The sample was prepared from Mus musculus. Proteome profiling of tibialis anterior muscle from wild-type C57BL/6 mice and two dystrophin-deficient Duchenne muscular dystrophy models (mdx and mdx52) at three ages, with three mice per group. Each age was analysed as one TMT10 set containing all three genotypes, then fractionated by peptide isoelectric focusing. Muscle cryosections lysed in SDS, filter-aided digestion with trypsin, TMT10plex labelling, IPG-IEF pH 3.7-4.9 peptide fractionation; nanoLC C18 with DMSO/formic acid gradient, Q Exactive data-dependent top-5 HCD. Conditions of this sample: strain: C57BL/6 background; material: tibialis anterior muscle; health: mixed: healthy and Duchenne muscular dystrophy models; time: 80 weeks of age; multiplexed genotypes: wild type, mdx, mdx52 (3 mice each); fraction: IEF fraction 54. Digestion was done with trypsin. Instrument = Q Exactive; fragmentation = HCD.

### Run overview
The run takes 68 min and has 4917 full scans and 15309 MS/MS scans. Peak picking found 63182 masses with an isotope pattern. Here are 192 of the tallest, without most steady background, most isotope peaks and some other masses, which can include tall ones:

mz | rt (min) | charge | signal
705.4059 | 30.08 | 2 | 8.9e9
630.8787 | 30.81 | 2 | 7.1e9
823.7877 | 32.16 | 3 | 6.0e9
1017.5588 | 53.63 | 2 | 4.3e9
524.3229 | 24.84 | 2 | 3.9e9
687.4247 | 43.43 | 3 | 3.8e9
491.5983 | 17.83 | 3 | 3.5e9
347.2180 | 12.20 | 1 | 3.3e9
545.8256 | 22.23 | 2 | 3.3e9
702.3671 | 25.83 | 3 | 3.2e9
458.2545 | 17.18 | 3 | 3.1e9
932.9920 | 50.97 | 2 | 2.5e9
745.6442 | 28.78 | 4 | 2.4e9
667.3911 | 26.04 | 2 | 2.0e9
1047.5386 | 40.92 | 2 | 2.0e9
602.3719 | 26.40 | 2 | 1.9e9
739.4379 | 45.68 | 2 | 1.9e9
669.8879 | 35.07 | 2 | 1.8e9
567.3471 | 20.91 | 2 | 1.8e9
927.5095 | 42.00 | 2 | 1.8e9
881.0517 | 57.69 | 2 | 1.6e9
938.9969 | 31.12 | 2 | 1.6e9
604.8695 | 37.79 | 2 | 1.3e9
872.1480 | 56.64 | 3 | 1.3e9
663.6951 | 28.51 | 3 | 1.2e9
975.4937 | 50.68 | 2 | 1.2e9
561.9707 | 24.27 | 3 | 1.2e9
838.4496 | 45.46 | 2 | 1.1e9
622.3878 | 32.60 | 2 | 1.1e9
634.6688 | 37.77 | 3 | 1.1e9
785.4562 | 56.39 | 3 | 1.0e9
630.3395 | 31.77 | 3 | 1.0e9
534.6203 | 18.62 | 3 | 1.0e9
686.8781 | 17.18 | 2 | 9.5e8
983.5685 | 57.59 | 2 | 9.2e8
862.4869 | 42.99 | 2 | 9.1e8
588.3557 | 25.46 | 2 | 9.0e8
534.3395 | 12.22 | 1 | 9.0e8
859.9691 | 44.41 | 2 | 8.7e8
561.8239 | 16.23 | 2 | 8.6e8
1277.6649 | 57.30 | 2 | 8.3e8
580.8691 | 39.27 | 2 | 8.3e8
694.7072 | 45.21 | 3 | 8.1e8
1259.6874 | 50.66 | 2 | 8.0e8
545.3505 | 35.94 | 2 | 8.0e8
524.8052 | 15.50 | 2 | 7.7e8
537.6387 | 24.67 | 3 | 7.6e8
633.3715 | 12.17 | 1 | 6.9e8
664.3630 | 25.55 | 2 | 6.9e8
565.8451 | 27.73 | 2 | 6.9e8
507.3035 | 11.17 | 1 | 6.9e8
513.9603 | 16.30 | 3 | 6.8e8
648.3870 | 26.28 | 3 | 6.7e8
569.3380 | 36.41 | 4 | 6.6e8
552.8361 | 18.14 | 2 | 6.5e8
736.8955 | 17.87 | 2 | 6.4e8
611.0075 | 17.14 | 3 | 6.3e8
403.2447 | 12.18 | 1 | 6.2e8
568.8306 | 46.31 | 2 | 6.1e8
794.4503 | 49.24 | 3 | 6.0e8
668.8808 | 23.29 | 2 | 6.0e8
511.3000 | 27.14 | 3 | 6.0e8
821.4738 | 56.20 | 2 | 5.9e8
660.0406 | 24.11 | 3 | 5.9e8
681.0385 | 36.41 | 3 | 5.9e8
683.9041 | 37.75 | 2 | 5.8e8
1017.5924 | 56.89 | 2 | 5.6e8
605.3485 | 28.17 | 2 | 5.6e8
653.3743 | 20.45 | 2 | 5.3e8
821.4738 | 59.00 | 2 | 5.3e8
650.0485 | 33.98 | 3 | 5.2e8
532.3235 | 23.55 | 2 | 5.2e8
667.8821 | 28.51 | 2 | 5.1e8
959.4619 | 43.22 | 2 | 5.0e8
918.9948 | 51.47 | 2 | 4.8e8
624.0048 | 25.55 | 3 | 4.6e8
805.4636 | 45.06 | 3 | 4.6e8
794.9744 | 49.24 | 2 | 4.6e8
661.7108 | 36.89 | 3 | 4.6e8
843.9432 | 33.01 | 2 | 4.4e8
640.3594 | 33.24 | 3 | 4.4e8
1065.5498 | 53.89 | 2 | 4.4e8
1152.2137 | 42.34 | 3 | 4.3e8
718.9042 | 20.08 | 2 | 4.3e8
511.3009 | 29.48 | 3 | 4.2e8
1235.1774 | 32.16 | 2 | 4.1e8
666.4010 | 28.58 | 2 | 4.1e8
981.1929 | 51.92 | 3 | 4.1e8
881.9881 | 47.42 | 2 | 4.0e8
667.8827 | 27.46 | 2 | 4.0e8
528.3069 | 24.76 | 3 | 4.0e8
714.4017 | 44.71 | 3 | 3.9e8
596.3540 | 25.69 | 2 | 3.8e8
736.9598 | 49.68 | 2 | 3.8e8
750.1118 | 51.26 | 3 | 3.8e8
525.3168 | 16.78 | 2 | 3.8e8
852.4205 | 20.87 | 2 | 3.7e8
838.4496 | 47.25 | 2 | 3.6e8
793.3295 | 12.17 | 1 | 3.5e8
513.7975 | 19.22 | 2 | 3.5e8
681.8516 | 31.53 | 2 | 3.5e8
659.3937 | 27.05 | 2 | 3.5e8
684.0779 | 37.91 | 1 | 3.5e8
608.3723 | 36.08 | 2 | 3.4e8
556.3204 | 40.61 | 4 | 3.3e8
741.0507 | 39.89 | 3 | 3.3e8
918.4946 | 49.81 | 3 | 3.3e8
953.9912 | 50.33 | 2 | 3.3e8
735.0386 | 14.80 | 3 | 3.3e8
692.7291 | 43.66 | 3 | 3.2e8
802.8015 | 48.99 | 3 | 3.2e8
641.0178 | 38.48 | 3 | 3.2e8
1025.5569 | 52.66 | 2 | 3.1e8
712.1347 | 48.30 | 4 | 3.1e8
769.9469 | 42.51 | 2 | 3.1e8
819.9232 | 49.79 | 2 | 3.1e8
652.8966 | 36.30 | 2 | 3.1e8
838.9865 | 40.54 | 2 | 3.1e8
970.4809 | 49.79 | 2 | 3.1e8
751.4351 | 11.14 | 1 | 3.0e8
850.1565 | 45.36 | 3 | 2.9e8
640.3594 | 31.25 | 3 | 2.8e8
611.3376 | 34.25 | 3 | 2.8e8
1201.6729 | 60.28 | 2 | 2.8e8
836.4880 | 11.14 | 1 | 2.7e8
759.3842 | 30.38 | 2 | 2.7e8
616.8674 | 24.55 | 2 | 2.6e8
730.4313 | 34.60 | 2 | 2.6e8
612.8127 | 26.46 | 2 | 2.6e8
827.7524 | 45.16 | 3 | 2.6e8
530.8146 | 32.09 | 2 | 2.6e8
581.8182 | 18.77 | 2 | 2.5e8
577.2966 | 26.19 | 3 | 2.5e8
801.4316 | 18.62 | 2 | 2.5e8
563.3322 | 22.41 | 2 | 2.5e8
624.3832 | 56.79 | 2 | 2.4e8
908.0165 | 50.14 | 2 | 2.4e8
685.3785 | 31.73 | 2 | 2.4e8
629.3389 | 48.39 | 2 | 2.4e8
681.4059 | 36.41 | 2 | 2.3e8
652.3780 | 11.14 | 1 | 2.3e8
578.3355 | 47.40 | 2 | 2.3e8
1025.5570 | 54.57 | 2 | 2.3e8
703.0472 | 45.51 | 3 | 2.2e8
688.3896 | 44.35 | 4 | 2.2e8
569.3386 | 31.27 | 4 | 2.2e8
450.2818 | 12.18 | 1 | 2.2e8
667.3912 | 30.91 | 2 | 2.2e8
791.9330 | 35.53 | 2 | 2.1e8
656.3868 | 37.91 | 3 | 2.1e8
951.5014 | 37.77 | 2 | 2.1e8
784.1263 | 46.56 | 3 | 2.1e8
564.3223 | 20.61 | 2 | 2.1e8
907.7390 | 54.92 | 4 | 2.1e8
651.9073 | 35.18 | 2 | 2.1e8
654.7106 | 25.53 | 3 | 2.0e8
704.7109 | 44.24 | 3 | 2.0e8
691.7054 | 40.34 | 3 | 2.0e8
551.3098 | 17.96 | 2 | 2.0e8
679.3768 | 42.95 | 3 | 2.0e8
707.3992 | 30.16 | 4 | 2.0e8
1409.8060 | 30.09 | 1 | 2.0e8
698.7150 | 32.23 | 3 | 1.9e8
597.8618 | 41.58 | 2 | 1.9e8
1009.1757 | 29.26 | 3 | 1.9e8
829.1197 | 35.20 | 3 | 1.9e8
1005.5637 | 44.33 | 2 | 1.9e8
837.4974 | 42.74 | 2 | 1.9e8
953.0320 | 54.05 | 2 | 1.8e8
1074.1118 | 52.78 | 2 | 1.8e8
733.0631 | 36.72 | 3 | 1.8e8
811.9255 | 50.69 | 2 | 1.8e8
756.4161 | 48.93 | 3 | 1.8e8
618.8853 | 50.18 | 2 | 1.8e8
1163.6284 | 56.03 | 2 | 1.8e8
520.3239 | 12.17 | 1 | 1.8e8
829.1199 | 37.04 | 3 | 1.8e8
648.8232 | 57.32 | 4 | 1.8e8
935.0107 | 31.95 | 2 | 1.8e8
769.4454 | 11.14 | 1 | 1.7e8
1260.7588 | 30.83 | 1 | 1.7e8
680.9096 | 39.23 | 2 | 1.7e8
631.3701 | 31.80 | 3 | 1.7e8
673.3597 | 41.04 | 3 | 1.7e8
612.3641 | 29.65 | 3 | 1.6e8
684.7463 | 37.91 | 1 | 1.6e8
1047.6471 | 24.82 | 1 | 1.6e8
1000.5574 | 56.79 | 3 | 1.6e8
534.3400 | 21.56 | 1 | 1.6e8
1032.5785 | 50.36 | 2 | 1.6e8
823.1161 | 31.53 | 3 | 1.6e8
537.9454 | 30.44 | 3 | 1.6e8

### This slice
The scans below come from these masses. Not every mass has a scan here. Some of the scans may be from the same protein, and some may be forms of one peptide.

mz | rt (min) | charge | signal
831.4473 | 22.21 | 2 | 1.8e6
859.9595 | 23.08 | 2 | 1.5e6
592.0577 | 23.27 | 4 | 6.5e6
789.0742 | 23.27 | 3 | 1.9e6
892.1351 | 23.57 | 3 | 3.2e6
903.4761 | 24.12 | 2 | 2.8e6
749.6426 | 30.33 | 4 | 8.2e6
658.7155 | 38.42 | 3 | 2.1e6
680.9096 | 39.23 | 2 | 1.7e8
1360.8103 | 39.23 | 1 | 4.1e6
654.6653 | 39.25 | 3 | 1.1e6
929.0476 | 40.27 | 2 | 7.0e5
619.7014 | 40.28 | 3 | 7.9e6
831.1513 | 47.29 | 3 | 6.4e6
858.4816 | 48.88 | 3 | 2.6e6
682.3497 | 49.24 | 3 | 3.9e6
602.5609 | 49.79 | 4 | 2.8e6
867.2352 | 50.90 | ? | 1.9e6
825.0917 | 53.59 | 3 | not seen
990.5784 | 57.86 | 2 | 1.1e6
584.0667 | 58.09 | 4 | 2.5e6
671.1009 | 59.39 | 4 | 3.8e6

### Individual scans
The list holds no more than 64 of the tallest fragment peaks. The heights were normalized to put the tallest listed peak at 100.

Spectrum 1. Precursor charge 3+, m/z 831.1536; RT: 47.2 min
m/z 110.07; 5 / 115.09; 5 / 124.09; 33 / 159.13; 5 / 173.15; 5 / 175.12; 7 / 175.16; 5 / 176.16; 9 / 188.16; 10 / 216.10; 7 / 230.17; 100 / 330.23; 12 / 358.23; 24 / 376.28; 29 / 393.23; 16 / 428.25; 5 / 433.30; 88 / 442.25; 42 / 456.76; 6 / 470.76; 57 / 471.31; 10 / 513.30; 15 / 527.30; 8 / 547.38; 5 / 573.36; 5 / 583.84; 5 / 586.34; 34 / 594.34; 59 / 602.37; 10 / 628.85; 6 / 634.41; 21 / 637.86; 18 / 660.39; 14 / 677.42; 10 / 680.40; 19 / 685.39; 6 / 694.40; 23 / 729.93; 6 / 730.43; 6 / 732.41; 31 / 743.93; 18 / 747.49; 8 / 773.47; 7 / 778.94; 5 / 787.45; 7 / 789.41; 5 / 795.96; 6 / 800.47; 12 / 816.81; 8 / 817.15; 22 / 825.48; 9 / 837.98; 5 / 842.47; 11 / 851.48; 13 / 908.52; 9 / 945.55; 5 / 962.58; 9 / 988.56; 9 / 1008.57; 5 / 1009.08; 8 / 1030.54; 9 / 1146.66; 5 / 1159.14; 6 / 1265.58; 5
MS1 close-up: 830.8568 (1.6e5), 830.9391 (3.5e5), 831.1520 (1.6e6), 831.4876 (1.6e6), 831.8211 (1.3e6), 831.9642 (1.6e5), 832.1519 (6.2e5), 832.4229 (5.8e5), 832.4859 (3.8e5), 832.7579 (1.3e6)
Fragment assignments: y1 +K(+229.16) (376.28), y2 +G (433.30), y4 +SR(+0.98) (677.42), b1 +(+229.16)-Q (358.23), b2 +L (471.31), b3 +D (586.34), b6^2 +EK(+229.16)D (594.34), b7^2 +S (637.86), b8^2 +L (694.40), b9^2 +V (743.93), b10^2 +S (787.45), b11^2 +Q (851.48), y3-NH3 (573.36), y4-NH3 (660.39), y5-NH3 (773.47), y7-NH3 (988.56), b7-H2O^2 (628.85), b8-H2O^2 (685.39), b11-H2O^2 (842.47), a1 (330.23), precursor-NH3^3 (825.48), int(SQ) (216.10), int(LVSQ) (428.25), tag ion (230.17)
Peptide: (+229.16)-QLDEK(+229.16)DSLVSQLSR(+0.98)GK(+229.16), probability 90%
Protein: Myosin-1 (Myh1, Q5SX40)

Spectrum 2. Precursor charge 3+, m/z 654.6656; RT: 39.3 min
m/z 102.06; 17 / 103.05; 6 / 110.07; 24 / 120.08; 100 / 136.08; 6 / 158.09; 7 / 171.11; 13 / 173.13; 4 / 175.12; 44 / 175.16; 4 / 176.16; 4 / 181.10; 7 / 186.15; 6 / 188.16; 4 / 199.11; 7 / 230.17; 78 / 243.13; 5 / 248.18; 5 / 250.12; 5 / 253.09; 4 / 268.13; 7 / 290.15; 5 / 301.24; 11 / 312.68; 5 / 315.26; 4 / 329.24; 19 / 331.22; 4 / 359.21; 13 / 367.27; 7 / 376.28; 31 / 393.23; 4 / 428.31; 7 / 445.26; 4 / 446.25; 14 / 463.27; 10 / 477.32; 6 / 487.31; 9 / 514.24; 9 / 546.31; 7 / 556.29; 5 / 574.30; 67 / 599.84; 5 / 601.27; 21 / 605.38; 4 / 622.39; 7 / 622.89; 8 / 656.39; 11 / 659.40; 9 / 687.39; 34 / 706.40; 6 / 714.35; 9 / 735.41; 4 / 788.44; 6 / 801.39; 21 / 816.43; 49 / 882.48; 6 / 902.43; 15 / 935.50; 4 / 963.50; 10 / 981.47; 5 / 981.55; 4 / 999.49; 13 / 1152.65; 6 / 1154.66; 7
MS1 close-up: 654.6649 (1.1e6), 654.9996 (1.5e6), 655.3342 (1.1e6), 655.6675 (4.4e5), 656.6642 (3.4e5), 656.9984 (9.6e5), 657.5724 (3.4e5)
Fragment assignments: y1 +R (175.12), y2 +D (290.15), y4 +SH (514.24), y5 +S (601.27), y6 +L (714.35), y7 +S (801.39), y8 +T (902.43), y9 +P (999.49), b1 +(+229.16)-E (359.21), b2 +S (446.25), b3 +Q (574.30), b4 +L (687.39), b5 +E (816.43), b6 +F (963.50), y1-NH3 (158.09), y9-H2O (981.47), b3-H2O (556.29), a1 (331.22), a3 (546.31), a4 (659.40), a5 (788.44), a6 (935.50), int(PT-CO) (171.11), int(PT-H2O) (181.10), int(PT) (199.11), int(LE) (243.13), int(HD) (253.09), immonium E (102.06), immonium H (110.07), immonium F (120.08), tag ion (230.17)
Peptide: (+229.16)-ESQLEFPTSLSSHDR, probability 99%
Protein: DNA-binding protein SMUBP-2 (Ighmbp2, P40694)

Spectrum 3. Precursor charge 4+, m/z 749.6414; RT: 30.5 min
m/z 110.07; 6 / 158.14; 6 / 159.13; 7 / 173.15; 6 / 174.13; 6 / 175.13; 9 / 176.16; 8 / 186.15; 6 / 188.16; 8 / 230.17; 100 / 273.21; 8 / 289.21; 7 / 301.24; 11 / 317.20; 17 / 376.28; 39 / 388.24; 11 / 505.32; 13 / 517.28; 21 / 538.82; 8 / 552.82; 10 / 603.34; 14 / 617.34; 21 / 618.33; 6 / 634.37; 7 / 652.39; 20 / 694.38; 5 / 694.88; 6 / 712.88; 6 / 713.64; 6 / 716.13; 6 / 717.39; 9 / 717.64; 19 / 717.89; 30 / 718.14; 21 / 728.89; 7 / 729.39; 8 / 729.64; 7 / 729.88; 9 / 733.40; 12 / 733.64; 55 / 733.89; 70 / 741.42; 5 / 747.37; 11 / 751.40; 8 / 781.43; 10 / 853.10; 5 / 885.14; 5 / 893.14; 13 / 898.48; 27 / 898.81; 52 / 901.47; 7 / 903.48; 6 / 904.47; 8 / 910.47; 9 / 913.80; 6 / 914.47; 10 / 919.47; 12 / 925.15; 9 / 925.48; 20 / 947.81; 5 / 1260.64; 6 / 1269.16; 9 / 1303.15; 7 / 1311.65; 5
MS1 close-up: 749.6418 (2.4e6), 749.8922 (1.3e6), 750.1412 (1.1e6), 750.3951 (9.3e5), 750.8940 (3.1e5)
Fragment assignments: y1 +K(+229.16) (376.28), y2 +E (505.32), y3 +F (652.39), y4 +E (781.43), y5 +E (910.47), y6^2 +K(+229.16) (634.37), b1 +(+229.16)-S (317.20), b2 +A (388.24), b3 +E (517.28), b4 +T (618.33), b5 +E (747.37), b6^2 +K(+229.16) (552.82), b7^2 +E (617.34), a1 (289.21), precursor-CH4SO^4 (733.64), tag ion (230.17), precursor-CH4SO^4 iso1 (733.89)
Peptide: (+229.16)-SAETEK(+229.16)EM(+31.99)ANM(+15.99)K(+229.16)EEFEK(+229.16), probability 85%
Protein: Myosin-1 (Myh1, Q5SX40)

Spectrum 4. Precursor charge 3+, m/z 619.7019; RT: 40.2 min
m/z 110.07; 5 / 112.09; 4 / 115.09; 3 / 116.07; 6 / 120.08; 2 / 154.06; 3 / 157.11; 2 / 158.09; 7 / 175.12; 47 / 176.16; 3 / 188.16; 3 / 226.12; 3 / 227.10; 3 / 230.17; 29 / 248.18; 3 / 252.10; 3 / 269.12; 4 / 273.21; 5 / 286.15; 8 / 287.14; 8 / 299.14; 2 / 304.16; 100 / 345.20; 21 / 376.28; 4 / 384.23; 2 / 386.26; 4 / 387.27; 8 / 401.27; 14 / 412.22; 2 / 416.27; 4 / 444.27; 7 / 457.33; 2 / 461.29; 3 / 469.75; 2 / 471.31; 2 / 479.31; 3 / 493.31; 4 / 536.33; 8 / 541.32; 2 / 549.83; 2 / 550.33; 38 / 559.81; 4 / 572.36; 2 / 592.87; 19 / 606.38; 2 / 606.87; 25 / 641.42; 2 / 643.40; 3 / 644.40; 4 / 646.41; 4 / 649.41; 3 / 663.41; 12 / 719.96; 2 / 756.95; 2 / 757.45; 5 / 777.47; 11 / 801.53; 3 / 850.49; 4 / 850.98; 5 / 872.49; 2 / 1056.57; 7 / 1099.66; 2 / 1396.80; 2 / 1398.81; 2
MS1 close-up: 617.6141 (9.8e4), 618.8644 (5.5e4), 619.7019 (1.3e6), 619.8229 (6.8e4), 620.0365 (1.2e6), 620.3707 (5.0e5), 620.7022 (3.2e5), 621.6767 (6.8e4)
Fragment assignments: y1 +R (175.12), y2 +E (304.16), y7 (872.49), y9 +PS (1056.57), y11^2 +VK(+229.16) (756.95), b1 +(+229.16)-D (345.20), b2 +V (444.27), b3 +K(+229.16) (801.53), b3^2 (401.27), b5^2 +PS (493.31), b6 +N (1099.66), b6^2 (550.33), b7^2 +I (606.87), b8^2 +L (663.41), b9^2 +L (719.96), b10^2 +D (777.47), y1-H2O (157.11), y1-NH3 (158.09), y2-H2O (286.15), y2-NH3 (287.14), y10-NH3 (1396.80), b6-H2O^2 (541.32), a2 (416.27), int(PSN) (299.14), int(PSNI) (412.22), int(VK(+229.16)) (457.33), int(VK(+229.16)PS) (641.42), immonium R-NH3 (112.09), tag ion (230.17)
Peptide: (+229.16)-DVK(+229.16)PSNILLDER, probability 99%
Protein: Dual specificity mitogen-activated protein kinase kinase 7 (Map2k7, Q8CE90)

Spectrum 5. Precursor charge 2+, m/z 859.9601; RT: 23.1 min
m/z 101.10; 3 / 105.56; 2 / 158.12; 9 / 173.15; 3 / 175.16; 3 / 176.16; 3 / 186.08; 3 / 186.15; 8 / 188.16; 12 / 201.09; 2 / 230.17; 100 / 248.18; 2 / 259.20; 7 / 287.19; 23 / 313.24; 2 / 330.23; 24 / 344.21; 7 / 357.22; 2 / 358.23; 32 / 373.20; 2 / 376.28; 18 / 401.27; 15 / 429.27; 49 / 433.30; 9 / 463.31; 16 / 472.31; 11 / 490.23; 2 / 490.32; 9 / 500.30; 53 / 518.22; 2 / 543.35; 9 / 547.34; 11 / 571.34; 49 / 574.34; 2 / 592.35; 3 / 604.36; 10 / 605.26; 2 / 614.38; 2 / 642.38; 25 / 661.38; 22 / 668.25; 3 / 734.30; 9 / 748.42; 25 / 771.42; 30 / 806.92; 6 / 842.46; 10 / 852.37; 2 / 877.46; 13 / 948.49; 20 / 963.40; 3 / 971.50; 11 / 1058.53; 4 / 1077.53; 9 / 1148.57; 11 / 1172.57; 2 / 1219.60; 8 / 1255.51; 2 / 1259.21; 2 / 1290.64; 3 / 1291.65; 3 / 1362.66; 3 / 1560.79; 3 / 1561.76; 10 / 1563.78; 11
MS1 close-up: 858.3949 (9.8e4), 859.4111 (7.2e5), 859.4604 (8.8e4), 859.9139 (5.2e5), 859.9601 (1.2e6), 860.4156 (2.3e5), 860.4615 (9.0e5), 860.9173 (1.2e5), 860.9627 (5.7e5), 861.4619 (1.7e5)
Fragment assignments: y1 +K(+229.16) (376.28), y2 +G (433.30), y3 +G (490.32), y4 +G (547.34), y5 +G (604.36), y6 +G (661.38), y7 +S (748.42), y8 +E (877.46), y9 +A (948.49), y10 +E (1077.53), y11 +A (1148.57), y12 +A (1219.60), y13 +A (1290.64), b1 +(+229.16)-G (287.19), b2 +A (358.23), b3 +A (429.27), b4 +A (500.30), b5 +A (571.34), b6 +A (642.38), b7 +E (771.42), b8 +A (842.46), b9 +E (971.50), b10 +S (1058.53), b12 +GG (1172.57), y3-H2O (472.31), a1 (259.20), a2 (330.23), a3 (401.27), a5 (543.35), a6 (614.38), int(AE) (201.09), tag ion (230.17), y13 iso1 (1291.65)
Peptide: (+229.16)-GAAAAAEAESGGGGGK(+229.16), probability 99%
Protein: Myosin-1 (Myh1, Q5SX40)

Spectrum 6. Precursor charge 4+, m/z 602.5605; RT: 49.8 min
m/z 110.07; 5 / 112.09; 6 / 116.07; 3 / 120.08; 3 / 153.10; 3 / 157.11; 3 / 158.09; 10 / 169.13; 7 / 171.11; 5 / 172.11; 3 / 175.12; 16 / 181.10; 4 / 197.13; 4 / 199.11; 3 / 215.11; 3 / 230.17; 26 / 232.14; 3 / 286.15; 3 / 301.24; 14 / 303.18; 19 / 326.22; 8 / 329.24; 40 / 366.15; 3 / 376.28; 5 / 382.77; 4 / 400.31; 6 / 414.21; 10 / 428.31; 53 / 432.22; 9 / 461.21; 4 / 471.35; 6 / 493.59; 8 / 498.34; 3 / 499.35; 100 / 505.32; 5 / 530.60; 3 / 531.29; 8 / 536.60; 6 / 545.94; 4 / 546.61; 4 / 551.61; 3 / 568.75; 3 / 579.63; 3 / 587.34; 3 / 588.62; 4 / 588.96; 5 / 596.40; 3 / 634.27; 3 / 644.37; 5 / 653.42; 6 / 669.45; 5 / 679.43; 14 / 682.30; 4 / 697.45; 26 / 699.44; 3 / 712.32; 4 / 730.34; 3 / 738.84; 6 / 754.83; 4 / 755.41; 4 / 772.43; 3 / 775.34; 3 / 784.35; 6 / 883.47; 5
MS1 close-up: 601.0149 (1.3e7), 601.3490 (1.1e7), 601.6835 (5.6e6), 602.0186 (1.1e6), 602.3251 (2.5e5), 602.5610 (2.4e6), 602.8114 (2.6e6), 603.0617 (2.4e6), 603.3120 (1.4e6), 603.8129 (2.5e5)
Fragment assignments: y1 +R (175.12), y2 +G (232.14), y3 +A (303.18), y4 +E (432.22), y5 +V (531.29), y6 +L (644.37), y7 +Q (772.43), y12^2 (712.32), b1 +(+229.16)-V (329.24), b2 +V (428.31), b3 +A (499.35), b4 +P (596.40), b5 +T (697.45), y1-H2O (157.11), y1-NH3 (158.09), y2-NH3 (215.11), y3-NH3 (286.15), y4-H2O (414.21), y7-NH3 (755.41), y8-H2O^2 (461.21), b5-H2O (679.43), a1 (301.24), a2 (400.31), a3 (471.35), a5 (669.45), int(PV-CO) (169.13), int(VA) (171.11), int(PT-H2O) (181.10), int(PV) (197.13), int(PT) (199.11), immonium R-NH3 (112.09), tag ion (230.17)
Peptide: (+229.16)-VVAPTISSPVC(+57.02)QEQLVEAGR with a calcium ion in place of two protons (+37.947 Da) (unlocalised), probability 90%
Protein: Talin-1 (Tln1, P26039)

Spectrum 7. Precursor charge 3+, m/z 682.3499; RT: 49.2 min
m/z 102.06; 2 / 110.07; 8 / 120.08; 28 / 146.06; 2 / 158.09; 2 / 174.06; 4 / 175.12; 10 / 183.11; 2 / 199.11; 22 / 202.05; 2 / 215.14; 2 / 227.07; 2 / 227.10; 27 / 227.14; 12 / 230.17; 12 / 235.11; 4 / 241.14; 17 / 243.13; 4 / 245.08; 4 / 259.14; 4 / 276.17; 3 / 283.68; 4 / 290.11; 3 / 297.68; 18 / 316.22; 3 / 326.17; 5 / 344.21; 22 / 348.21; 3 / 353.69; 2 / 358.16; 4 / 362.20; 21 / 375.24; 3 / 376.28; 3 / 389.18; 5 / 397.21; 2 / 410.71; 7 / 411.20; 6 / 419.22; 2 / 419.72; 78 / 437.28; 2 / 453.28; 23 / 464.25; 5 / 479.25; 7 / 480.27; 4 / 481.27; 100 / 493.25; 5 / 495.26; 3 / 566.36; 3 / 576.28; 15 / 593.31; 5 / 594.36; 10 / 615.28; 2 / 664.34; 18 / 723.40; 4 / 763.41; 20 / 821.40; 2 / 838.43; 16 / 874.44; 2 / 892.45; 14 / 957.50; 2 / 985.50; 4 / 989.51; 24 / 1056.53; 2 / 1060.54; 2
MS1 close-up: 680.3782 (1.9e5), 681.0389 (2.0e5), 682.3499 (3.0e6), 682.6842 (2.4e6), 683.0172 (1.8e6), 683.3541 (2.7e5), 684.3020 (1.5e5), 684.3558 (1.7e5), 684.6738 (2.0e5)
Fragment assignments: y1 +R (175.12), y2 +T (276.17), y3 +V (375.24), y4 +W(+31.99) (593.31), y5 +A (664.34), y6 +V (763.41), y7 +E (892.45), y8 +P (989.51), y8^2 (495.26), y9 +A (1060.54), b1 +(+229.16)-N (344.21), b2 +H (481.27), b2^2 (241.14), b3 +I (594.36), b3^2 (297.68), b4 +E (723.40), b4^2 (362.20), b5 +D (838.43), b5^2 (419.72), b6 +F (985.50), b6^2 (493.25), b7 +A (1056.53), y1-NH3 (158.09), y2-NH3 (259.14), y4-NH3 (576.28), y7-H2O (874.44), b2-NH3 (464.25), b4-NH3^2 (353.69), b5-NH3 (821.40), b5-H2O^2 (410.71), b5-NH3^2 (411.20), a1 (316.22), a2 (453.28), a3 (566.36), a6 (957.50), int(PE-CO) (199.11), int(IE-CO) (215.14), int(ED-H2O) (227.07), int(PE) (227.10), int(IE) (243.13), int(ED) (245.08), int(AW(+31.99)) (290.11), int(PEV) (326.17), int(IED) (358.16), int(VAW(+31.99)) (389.18), int(APEV) (397.21), int(PEVAW(+31.99)) (615.28), immonium E (102.06), immonium H (110.07), immonium F (120.08), tag ion (230.17)
Peptide: (+229.16)-NHIEDFAPEVAW(+31.99)VTR, probability 90%
Protein: Bifunctional glutamate/proline--tRNA ligase (Eprs1, Q8CGC7)

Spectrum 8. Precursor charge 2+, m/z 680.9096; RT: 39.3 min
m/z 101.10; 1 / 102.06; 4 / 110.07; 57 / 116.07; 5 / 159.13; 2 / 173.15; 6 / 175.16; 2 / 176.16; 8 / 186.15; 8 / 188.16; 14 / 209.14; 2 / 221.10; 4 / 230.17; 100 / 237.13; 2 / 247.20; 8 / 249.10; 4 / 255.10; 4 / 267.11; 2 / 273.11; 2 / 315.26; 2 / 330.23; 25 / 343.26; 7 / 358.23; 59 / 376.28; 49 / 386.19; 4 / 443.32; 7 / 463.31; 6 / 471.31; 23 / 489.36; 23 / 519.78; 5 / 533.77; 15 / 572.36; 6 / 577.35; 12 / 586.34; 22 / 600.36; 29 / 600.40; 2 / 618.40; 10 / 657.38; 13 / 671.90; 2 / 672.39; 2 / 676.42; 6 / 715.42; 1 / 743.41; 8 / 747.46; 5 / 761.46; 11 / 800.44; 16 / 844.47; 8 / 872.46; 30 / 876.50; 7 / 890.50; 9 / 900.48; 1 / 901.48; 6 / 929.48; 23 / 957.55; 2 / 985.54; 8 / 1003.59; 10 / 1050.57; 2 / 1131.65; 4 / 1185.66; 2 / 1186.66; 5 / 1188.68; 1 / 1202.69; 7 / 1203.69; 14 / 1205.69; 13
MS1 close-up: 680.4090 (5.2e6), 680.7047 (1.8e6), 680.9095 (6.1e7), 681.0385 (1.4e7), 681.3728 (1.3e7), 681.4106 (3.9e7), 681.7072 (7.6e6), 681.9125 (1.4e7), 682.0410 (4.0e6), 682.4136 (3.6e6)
Fragment assignments: y1 +K(+229.16) (376.28), y2 +I (489.36), y3 +E (618.40), y4 +E(+14.02) (761.46), y5 +E (890.50), y6 +L (1003.59), b1 +(+229.16)-Q (358.23), b2 +L (471.31), b3 +E (600.36), b4 +E(+14.02) (743.41), b5 +E (872.46), b6 +I (985.54), y3-H2O (600.40), a1 (330.23), a2 (443.32), a3 (572.36), a4 (715.42), a5 (844.47), a6 (957.55), precursor-H2O^2 (671.90), precursor-NH3^2 (672.39), int(EE(+14.02)-H2O) (255.10), int(EE(+14.02)) (273.11), int(LEE(+14.02)) (386.19), immonium E (102.06), tag ion (230.17)
Peptide: (+229.16)-QLEE(+14.02)EIK(+229.16), probability 90%
Protein: Myosin-1 (Myh1, Q5SX40) (or a close relative)

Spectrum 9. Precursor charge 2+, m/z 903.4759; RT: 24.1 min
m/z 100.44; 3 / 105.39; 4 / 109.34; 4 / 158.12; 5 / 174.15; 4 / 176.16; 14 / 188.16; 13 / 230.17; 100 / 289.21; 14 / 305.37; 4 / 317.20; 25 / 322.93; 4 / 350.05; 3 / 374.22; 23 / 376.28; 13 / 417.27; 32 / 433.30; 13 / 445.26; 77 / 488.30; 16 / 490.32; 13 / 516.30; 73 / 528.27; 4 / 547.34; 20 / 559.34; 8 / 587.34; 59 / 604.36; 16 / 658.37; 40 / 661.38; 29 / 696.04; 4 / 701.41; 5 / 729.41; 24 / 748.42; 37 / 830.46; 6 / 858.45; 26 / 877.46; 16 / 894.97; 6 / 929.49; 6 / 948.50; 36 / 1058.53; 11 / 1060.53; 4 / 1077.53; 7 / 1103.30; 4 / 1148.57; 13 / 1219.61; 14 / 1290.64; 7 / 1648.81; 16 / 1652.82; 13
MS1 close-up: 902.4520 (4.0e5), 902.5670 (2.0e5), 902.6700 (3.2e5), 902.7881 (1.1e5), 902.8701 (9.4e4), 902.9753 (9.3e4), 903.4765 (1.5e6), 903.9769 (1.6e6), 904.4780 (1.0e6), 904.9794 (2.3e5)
Against scan 5, this peptide measures about 87.03 Da heavier. Recurring here: that scan's y6, y7, y8, y9, y10, y11, y12 and y13. Moved by the same mass: that scan's b1 to 374.22 (b2 here), b2 to 445.26 (b3 here), b3 to 516.30 (b4 here), b4 to 587.34 (b5 here), b5 to 658.37 (b6 here).
Fragment assignments: y1 +K(+229.16) (376.28), y2 +G (433.30), y3 +G (490.32), y4 +G (547.34), y5 +G (604.36), y6 +G (661.38), y7 +S (748.42), y8 +E (877.46), y9 +A (948.50), y10 +E (1077.53), y11 +A (1148.57), y12 +A (1219.61), y13 +A (1290.64), b1 +(+229.16)-S (317.20), b2 +G (374.22), b3 +A (445.26), b4 +A (516.30), b5 +A (587.34), b6 +A (658.37), b7 +A (729.41), b8 +E (858.45), b9 +A (929.49), b10 +E (1058.53), a1 (289.21), a3 (417.27), a4 (488.30), a5 (559.34), a7 (701.41), a8 (830.46), precursor-NH3^2 (894.97), tag ion (230.17)
Peptide: (+229.16)-SGAAAAAEAESGGGGGK(+229.16), probability 99%
Protein: Myosin-1 (Myh1, Q5SX40)

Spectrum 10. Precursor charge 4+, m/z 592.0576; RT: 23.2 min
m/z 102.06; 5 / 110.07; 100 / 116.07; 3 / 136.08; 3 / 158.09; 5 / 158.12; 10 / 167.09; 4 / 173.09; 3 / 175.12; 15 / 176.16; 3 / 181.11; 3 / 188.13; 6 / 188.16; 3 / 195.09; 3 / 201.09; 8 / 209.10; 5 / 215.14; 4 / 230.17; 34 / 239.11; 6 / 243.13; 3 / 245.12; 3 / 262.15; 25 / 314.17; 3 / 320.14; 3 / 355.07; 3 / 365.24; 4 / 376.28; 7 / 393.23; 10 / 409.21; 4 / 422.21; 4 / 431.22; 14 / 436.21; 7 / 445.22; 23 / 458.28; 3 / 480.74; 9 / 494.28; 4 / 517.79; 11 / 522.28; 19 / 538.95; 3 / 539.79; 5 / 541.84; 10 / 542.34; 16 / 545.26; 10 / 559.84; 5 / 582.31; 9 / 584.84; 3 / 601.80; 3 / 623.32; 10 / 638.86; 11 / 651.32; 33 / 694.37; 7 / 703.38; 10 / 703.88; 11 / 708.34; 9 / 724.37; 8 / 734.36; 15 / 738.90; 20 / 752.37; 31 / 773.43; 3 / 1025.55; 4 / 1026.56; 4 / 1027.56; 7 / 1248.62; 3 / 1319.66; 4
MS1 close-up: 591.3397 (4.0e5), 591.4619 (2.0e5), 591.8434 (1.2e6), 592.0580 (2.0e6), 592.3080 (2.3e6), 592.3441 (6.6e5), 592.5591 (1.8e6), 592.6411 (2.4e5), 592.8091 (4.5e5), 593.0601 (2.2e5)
Fragment assignments: y1 +R (175.12), y2 +S (262.15), y7^2 (517.79), y8^2 +E (582.31), y9^2 +L (638.86), y10^2 +E (703.38), y11^2 +A (738.90), b1 +(+229.16)-Y (393.23), b2 +E (522.28), b3 +E (651.32), b4 +T (752.37), b5^2 +H (445.22), b6^2 +A (480.74), b7^2 +E (545.26), b8^2 +L (601.80), y1-NH3 (158.09), y2-NH3 (245.12), y10-H2O^2 (694.37), b4-H2O (734.36), b5-H2O^2 (436.21), a1 (365.24), a2 (494.28), a3 (623.32), a4 (724.37), int(AE-CO) (173.09), int(HA-CO) (181.11), int(AE) (201.09), int(HA) (209.10), int(EL-CO) (215.14), int(TH) (239.11), int(EL) (243.13), int(AEL) (314.17), immonium E (102.06), immonium H (110.07), immonium Y (136.08), tag ion (230.17), y10^2 iso1 (703.88)
Peptide: (+229.16)-YEETHAELEASQK(+229.16)ESR, probability 99%
Protein: Myosin-1 (Myh1, Q5SX40)

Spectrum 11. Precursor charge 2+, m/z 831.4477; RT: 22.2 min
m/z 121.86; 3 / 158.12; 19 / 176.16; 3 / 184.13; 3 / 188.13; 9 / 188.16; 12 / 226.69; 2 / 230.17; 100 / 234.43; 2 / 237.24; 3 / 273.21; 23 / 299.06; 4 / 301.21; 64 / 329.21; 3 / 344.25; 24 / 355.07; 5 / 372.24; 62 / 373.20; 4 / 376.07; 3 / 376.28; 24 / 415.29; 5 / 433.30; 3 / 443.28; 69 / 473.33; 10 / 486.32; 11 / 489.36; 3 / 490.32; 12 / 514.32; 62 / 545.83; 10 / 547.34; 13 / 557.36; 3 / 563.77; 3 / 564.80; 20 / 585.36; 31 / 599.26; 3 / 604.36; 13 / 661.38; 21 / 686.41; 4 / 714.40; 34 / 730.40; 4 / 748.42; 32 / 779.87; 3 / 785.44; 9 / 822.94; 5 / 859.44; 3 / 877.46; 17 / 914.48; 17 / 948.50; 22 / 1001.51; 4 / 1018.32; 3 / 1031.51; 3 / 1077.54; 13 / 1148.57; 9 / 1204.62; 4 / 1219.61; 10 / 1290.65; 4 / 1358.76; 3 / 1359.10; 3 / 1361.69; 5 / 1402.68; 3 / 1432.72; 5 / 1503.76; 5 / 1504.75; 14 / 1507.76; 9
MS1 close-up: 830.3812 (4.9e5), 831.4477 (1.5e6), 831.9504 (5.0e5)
Relative to scan 5, this peptide measures about 57.02 Da lighter. The peaks in common include scan 5's y6, y7, y8, y9, y10, y11, y12 and y13. Shifted by that mass: that scan's b2 to 301.21 (b1 here), b3 to 372.24 (b2 here), b4 to 443.28 (b3 here), b5 to 514.32 (b4 here), b6 to 585.36 (b5 here).
Fragment assignments: y1 +K(+229.16) (376.28), y2 +G (433.30), y3 +G (490.32), y4 +G (547.34), y5 +G (604.36), y6 +G (661.38), y7 +S (748.42), y8 +E (877.46), y9 +A (948.50), y10 +E (1077.54), y11 +A (1148.57), y12 +A (1219.61), y13 +A (1290.65), y14 +A (1361.69), b1 +(+229.16)-A (301.21), b2 +A (372.24), b3 +A (443.28), b4 +A (514.32), b5 +A (585.36), b6 +E (714.40), b7 +A (785.44), b8 +E (914.48), b9 +S (1001.51), y7-H2O (730.40), y8-H2O (859.44), a1 (273.21), a2 (344.25), a3 (415.29), a4 (486.32), a5 (557.36), a6 (686.41), precursor-NH3^2 (822.94), tag ion (230.17)
Peptide: (+229.16)-AAAAAEAESGGGGGK(+229.16), probability 99%
Protein: Myosin-1 (Myh1, Q5SX40)

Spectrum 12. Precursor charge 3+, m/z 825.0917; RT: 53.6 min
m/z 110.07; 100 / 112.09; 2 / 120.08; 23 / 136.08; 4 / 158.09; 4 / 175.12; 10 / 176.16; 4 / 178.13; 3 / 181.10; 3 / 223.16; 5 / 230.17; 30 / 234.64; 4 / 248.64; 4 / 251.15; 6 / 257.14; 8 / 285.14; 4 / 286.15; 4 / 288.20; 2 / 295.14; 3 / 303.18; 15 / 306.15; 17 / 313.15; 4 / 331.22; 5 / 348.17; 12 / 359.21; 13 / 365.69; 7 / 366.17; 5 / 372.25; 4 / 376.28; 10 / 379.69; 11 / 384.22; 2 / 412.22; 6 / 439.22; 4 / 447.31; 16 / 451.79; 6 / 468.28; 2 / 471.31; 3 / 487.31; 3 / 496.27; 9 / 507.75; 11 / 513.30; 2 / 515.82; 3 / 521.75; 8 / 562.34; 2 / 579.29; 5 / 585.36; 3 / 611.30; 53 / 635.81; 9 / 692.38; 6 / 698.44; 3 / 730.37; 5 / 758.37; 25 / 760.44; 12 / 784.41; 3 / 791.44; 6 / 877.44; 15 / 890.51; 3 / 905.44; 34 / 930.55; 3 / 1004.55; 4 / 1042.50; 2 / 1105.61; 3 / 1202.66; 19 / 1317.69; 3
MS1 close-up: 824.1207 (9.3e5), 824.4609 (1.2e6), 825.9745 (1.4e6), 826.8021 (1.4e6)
Fragment assignments: y1 +R (175.12), y2 +Q (303.18), y4 +FE (579.29), y5 +L (692.38), y6 +V (791.44), y7 +V (890.51), y8 +N (1004.55), y9 +T (1105.61), y10 +P (1202.66), y11 +D (1317.69), y13^2 +HL (784.41), b1 +(+229.16)-E (359.21), b2 +H (496.27), b2^2 (248.64), b3 +D (611.30), b3^2 (306.15), b4 +F (758.37), b4^2 (379.69), b5 +F (905.44), b6 +H (1042.50), b6^2 (521.75), b8^2 +LD (635.81), y1-NH3 (158.09), y2-NH3 (286.15), a1 (331.22), a2 (468.28), a4 (730.37), a5 (877.44), int(HL-CO) (223.16), int(HL) (251.15), int(FH-CO) (257.14), int(FH) (285.14), int(PTN-H2O) (295.14), int(PTN) (313.15), int(PTNV) (412.22), immonium H (110.07), immonium R-NH3 (112.09), immonium F (120.08), tag ion (230.17)
Peptide: (+229.16)-EHDFFHLDPTNVVLFEQR picked at isotope +1, probability 99%
Protein: UDP-N-acetylhexosamine pyrophosphorylase-like protein 1 (Uap1l1, Q3TW96)

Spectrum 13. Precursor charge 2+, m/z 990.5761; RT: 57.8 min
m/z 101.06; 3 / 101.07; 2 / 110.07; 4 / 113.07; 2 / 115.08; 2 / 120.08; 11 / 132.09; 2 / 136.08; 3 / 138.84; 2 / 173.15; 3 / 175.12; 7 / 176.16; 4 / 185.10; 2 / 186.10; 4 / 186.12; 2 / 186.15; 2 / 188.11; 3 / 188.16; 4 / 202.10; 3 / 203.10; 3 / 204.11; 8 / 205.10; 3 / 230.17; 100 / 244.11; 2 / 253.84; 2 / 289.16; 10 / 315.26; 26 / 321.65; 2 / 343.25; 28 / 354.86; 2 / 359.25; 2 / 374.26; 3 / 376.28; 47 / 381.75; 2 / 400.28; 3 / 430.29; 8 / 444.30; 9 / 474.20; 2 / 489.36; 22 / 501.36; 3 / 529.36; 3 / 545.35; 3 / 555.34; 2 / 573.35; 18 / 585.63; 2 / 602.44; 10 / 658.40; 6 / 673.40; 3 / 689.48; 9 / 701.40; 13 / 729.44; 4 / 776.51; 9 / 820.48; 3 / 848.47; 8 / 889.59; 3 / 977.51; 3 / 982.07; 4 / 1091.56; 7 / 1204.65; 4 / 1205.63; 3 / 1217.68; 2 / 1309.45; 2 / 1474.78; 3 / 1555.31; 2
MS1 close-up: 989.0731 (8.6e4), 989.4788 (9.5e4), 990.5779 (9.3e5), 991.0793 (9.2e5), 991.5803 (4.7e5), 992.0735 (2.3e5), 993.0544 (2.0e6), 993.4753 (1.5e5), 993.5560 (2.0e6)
Fragment assignments: y1 +K(+229.16) (376.28), y2 +L (489.36), y3 +I (602.44), y4 +S (689.48), y5 +S (776.51), y6 +L (889.59), b1 +(+229.16)-I (343.25), b2 +T (444.30), b3 +E (573.35), b4 +Q (701.40), b5 +F (848.47), b6 +E (977.51), b7 +N (1091.56), b8 +L (1204.65), y1-NH3 (359.25), b3-H2O (555.34), a1 (315.26), a3 (545.35), a5 (820.48), precursor-NH3^2 (982.07), immonium Q (101.07), immonium F (120.08), tag ion (230.17)
Peptide: (+229.16)-ITEQFENLSSILK(+229.16), probability 99%
Protein: Sorting nexin-13 (Snx13, Q6PHS6)

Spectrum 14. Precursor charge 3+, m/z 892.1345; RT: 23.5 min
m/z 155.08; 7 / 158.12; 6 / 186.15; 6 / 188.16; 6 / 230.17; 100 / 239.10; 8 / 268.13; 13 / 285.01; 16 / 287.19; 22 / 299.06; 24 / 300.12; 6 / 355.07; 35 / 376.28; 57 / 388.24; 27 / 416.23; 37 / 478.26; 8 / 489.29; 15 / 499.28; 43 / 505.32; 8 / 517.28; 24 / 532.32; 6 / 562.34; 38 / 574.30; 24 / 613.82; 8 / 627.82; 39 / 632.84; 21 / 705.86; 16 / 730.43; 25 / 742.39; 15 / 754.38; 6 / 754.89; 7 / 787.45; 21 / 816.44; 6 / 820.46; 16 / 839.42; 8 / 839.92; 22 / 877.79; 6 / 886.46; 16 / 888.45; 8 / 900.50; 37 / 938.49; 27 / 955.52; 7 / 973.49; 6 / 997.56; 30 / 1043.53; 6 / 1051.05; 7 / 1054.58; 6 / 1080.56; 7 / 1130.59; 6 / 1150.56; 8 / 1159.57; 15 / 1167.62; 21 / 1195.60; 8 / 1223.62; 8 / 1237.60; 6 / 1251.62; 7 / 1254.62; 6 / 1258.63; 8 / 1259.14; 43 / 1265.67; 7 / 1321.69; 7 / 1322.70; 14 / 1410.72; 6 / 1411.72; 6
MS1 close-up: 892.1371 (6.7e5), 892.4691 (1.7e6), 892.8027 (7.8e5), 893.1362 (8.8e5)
Fragment assignments: y1 +K(+229.16) (376.28), y2 +E (505.32), y3 +G (562.34), y5 +PA (730.43), y6 +G (787.45), y7 +P(+15.99) (900.50), y8 +P (997.56), y8^2 (499.28), y9 +G (1054.58), y10 +P(+15.99) (1167.62), y11^2 +P (632.84), y12 +G (1321.69), y17^2 (938.49), y20^2 +PAG (1051.05), b1 +(+229.16)-G (287.19), b2 +E (416.23), b3 +T (517.28), b4 +G (574.30), b6 +PA (742.39), b8 +GR (955.52), b8^2 (478.26), b11 +P(+15.99)GE (1254.62), b11^2 (627.82), b13 +VG (1410.72), b13^2 (705.86), b14^2 +P (754.38), b16^2 +P(+15.99)G (839.42), b11-NH3 (1237.60), a2 (388.24), a3 (489.29), precursor-NH3^3 (886.46), int(GP) (155.08), int(GPP(+15.99)) (268.13), int(P(+15.99)GE) (300.12), tag ion (230.17), b14^2 iso1 (754.89), b13 iso1 (1411.72)
Peptide: (+229.16)-GETGPAGRP(+15.99)GEVGPP(+15.99)GPP(+15.99)GPAGEK(+229.16), probability 70%
Protein: Collagen alpha-1(I) chain (Col1a1, P11087), if the peptide is right

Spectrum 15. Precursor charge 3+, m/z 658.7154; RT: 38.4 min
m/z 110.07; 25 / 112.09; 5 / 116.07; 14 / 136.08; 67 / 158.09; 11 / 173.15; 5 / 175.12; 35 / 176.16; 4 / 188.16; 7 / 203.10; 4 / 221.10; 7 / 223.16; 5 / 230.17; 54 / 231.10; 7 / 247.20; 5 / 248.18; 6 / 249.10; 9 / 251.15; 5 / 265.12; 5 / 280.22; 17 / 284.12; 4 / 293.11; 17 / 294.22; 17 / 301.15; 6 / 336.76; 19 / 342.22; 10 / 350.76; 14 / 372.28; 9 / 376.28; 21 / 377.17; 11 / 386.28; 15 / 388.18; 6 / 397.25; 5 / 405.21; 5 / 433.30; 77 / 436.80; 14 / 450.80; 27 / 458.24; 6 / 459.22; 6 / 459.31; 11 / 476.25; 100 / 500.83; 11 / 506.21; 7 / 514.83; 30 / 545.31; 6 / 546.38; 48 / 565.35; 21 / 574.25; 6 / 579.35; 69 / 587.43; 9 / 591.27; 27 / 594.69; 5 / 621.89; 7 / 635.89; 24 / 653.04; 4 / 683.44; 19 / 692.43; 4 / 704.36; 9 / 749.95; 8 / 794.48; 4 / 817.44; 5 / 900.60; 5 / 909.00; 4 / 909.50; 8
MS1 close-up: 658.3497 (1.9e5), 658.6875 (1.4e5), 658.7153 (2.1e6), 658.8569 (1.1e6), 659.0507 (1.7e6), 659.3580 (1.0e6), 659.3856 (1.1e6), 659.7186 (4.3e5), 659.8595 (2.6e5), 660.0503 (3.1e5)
Fragment assignments: y1 +R (175.12), y3 +SE(+14.02) (405.21), y4 +A (476.25), y5 +D (591.27), y6 +L (704.36), y7 +L (817.44), b1 +(+229.16)-K(+229.16) (587.43), b1^2 (294.22), b2^2 +I (350.76), b3^2 +A (386.28), b4 +E (900.60), b4^2 (450.80), b5^2 +Q (514.83), b6^2 +E (579.35), b7^2 +L (635.89), b8^2 +L (692.43), b9^2 +D (749.95), y1-NH3 (158.09), y2-NH3 (301.15), y3-NH3 (388.18), y4-H2O (458.24), y4-NH3 (459.22), y5-NH3 (574.25), precursor-NH3^3 (653.04), int(SE(+14.02)-CO) (203.10), int(SE(+14.02)) (231.10), immonium R-NH3 (112.09), tag ion (230.17)
Peptide: (+229.16)-K(+229.16)IAEQELLDASE(+14.02)R, probability 90%
Protein: Myosin-1 (Myh1, Q5SX40) (or a close relative)

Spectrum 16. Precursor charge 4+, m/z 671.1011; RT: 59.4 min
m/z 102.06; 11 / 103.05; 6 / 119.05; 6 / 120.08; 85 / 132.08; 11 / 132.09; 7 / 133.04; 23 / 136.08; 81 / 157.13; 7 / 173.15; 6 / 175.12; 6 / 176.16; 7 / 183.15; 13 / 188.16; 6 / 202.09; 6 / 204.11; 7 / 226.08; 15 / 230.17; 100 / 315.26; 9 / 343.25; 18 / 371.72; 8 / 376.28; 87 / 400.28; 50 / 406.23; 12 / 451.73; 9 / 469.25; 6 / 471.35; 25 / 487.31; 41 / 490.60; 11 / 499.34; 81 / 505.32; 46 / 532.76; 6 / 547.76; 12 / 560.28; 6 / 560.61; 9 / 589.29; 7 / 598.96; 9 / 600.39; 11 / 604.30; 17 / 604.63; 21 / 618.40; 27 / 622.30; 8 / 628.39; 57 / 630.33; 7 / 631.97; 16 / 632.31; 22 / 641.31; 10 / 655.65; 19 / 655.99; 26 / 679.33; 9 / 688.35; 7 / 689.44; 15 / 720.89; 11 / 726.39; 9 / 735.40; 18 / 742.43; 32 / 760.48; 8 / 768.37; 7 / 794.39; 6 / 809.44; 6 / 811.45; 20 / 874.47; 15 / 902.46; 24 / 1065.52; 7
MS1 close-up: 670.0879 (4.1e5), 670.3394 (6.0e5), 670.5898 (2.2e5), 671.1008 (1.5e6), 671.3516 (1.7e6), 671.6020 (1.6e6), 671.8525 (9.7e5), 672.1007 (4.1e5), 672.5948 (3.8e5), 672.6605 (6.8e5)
Fragment assignments: no assignments
Peptide: no peptide assigned

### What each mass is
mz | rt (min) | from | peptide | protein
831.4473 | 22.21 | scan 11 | (+229.16)-AAAAAEAESGGGGGK(+229.16) | Myh1
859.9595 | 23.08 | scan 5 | (+229.16)-GAAAAAEAESGGGGGK(+229.16) | Myh1
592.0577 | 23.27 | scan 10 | (+229.16)-YEETHAELEASQK(+229.16)ESR | Myh1
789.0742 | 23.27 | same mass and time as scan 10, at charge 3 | (+229.16)-YEETHAELEASQK(+229.16)ESR | Myh1
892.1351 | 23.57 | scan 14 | (+229.16)-GETGPAGRP(+15.99)GEVGPP(+15.99)GPP(+15.99)GPAGEK(+229.16) (uncertain) | Col1a1, if the peptide is right
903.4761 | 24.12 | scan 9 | (+229.16)-SGAAAAAEAESGGGGGK(+229.16) | Myh1
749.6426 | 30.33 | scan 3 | (+229.16)-SAETEK(+229.16)EM(+31.99)ANM(+15.99)K(+229.16)EEFEK(+229.16) | Myh1
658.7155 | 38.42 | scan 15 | (+229.16)-K(+229.16)IAEQELLDASE(+14.02)R | Myh1 (or a close relative)
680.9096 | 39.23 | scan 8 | (+229.16)-QLEE(+14.02)EIK(+229.16) | Myh1 (or a close relative)
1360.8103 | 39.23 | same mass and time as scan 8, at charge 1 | (+229.16)-QLEE(+14.02)EIK(+229.16) | Myh1 (or a close relative)
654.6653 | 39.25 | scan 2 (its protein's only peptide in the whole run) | (+229.16)-ESQLEFPTSLSSHDR | Ighmbp2 (rests on one peptide)
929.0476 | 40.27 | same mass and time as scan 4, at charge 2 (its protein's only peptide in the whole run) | (+229.16)-DVK(+229.16)PSNILLDER | Map2k7 (rests on one peptide)
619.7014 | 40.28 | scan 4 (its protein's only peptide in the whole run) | (+229.16)-DVK(+229.16)PSNILLDER | Map2k7 (rests on one peptide)
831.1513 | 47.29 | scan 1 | (+229.16)-QLDEK(+229.16)DSLVSQLSR(+0.98)GK(+229.16) | Myh1
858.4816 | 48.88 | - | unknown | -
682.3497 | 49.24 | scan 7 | (+229.16)-NHIEDFAPEVAW(+31.99)VTR | Eprs1
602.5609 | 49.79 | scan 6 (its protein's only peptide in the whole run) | (+229.16)-VVAPTISSPVC(+57.02)QEQLVEAGR and a calcium ion in place of two protons (+37.947 Da), position not fixed by the fragments | Tln1 (rests on one peptide)
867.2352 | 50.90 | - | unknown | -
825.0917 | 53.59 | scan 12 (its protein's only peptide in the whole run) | (+229.16)-EHDFFHLDPTNVVLFEQR picked at isotope +1 | Uap1l1 (rests on one peptide)
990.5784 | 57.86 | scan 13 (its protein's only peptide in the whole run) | (+229.16)-ITEQFENLSSILK(+229.16) | Snx13 (rests on one peptide)
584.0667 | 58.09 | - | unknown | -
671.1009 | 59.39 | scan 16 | unknown | -

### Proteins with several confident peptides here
- Scans 1, 3, 5, 8, 9, 10, 11 and 15: 8 peptides of Myosin-1 (Myh1, Q5SX40). These scans cover residues 625-641, 849-865, 1297-1312, 1325-1331, 1467-1482 and 1707-1719 of its 1942 residues. 2 of the peptides could also come from a close relative.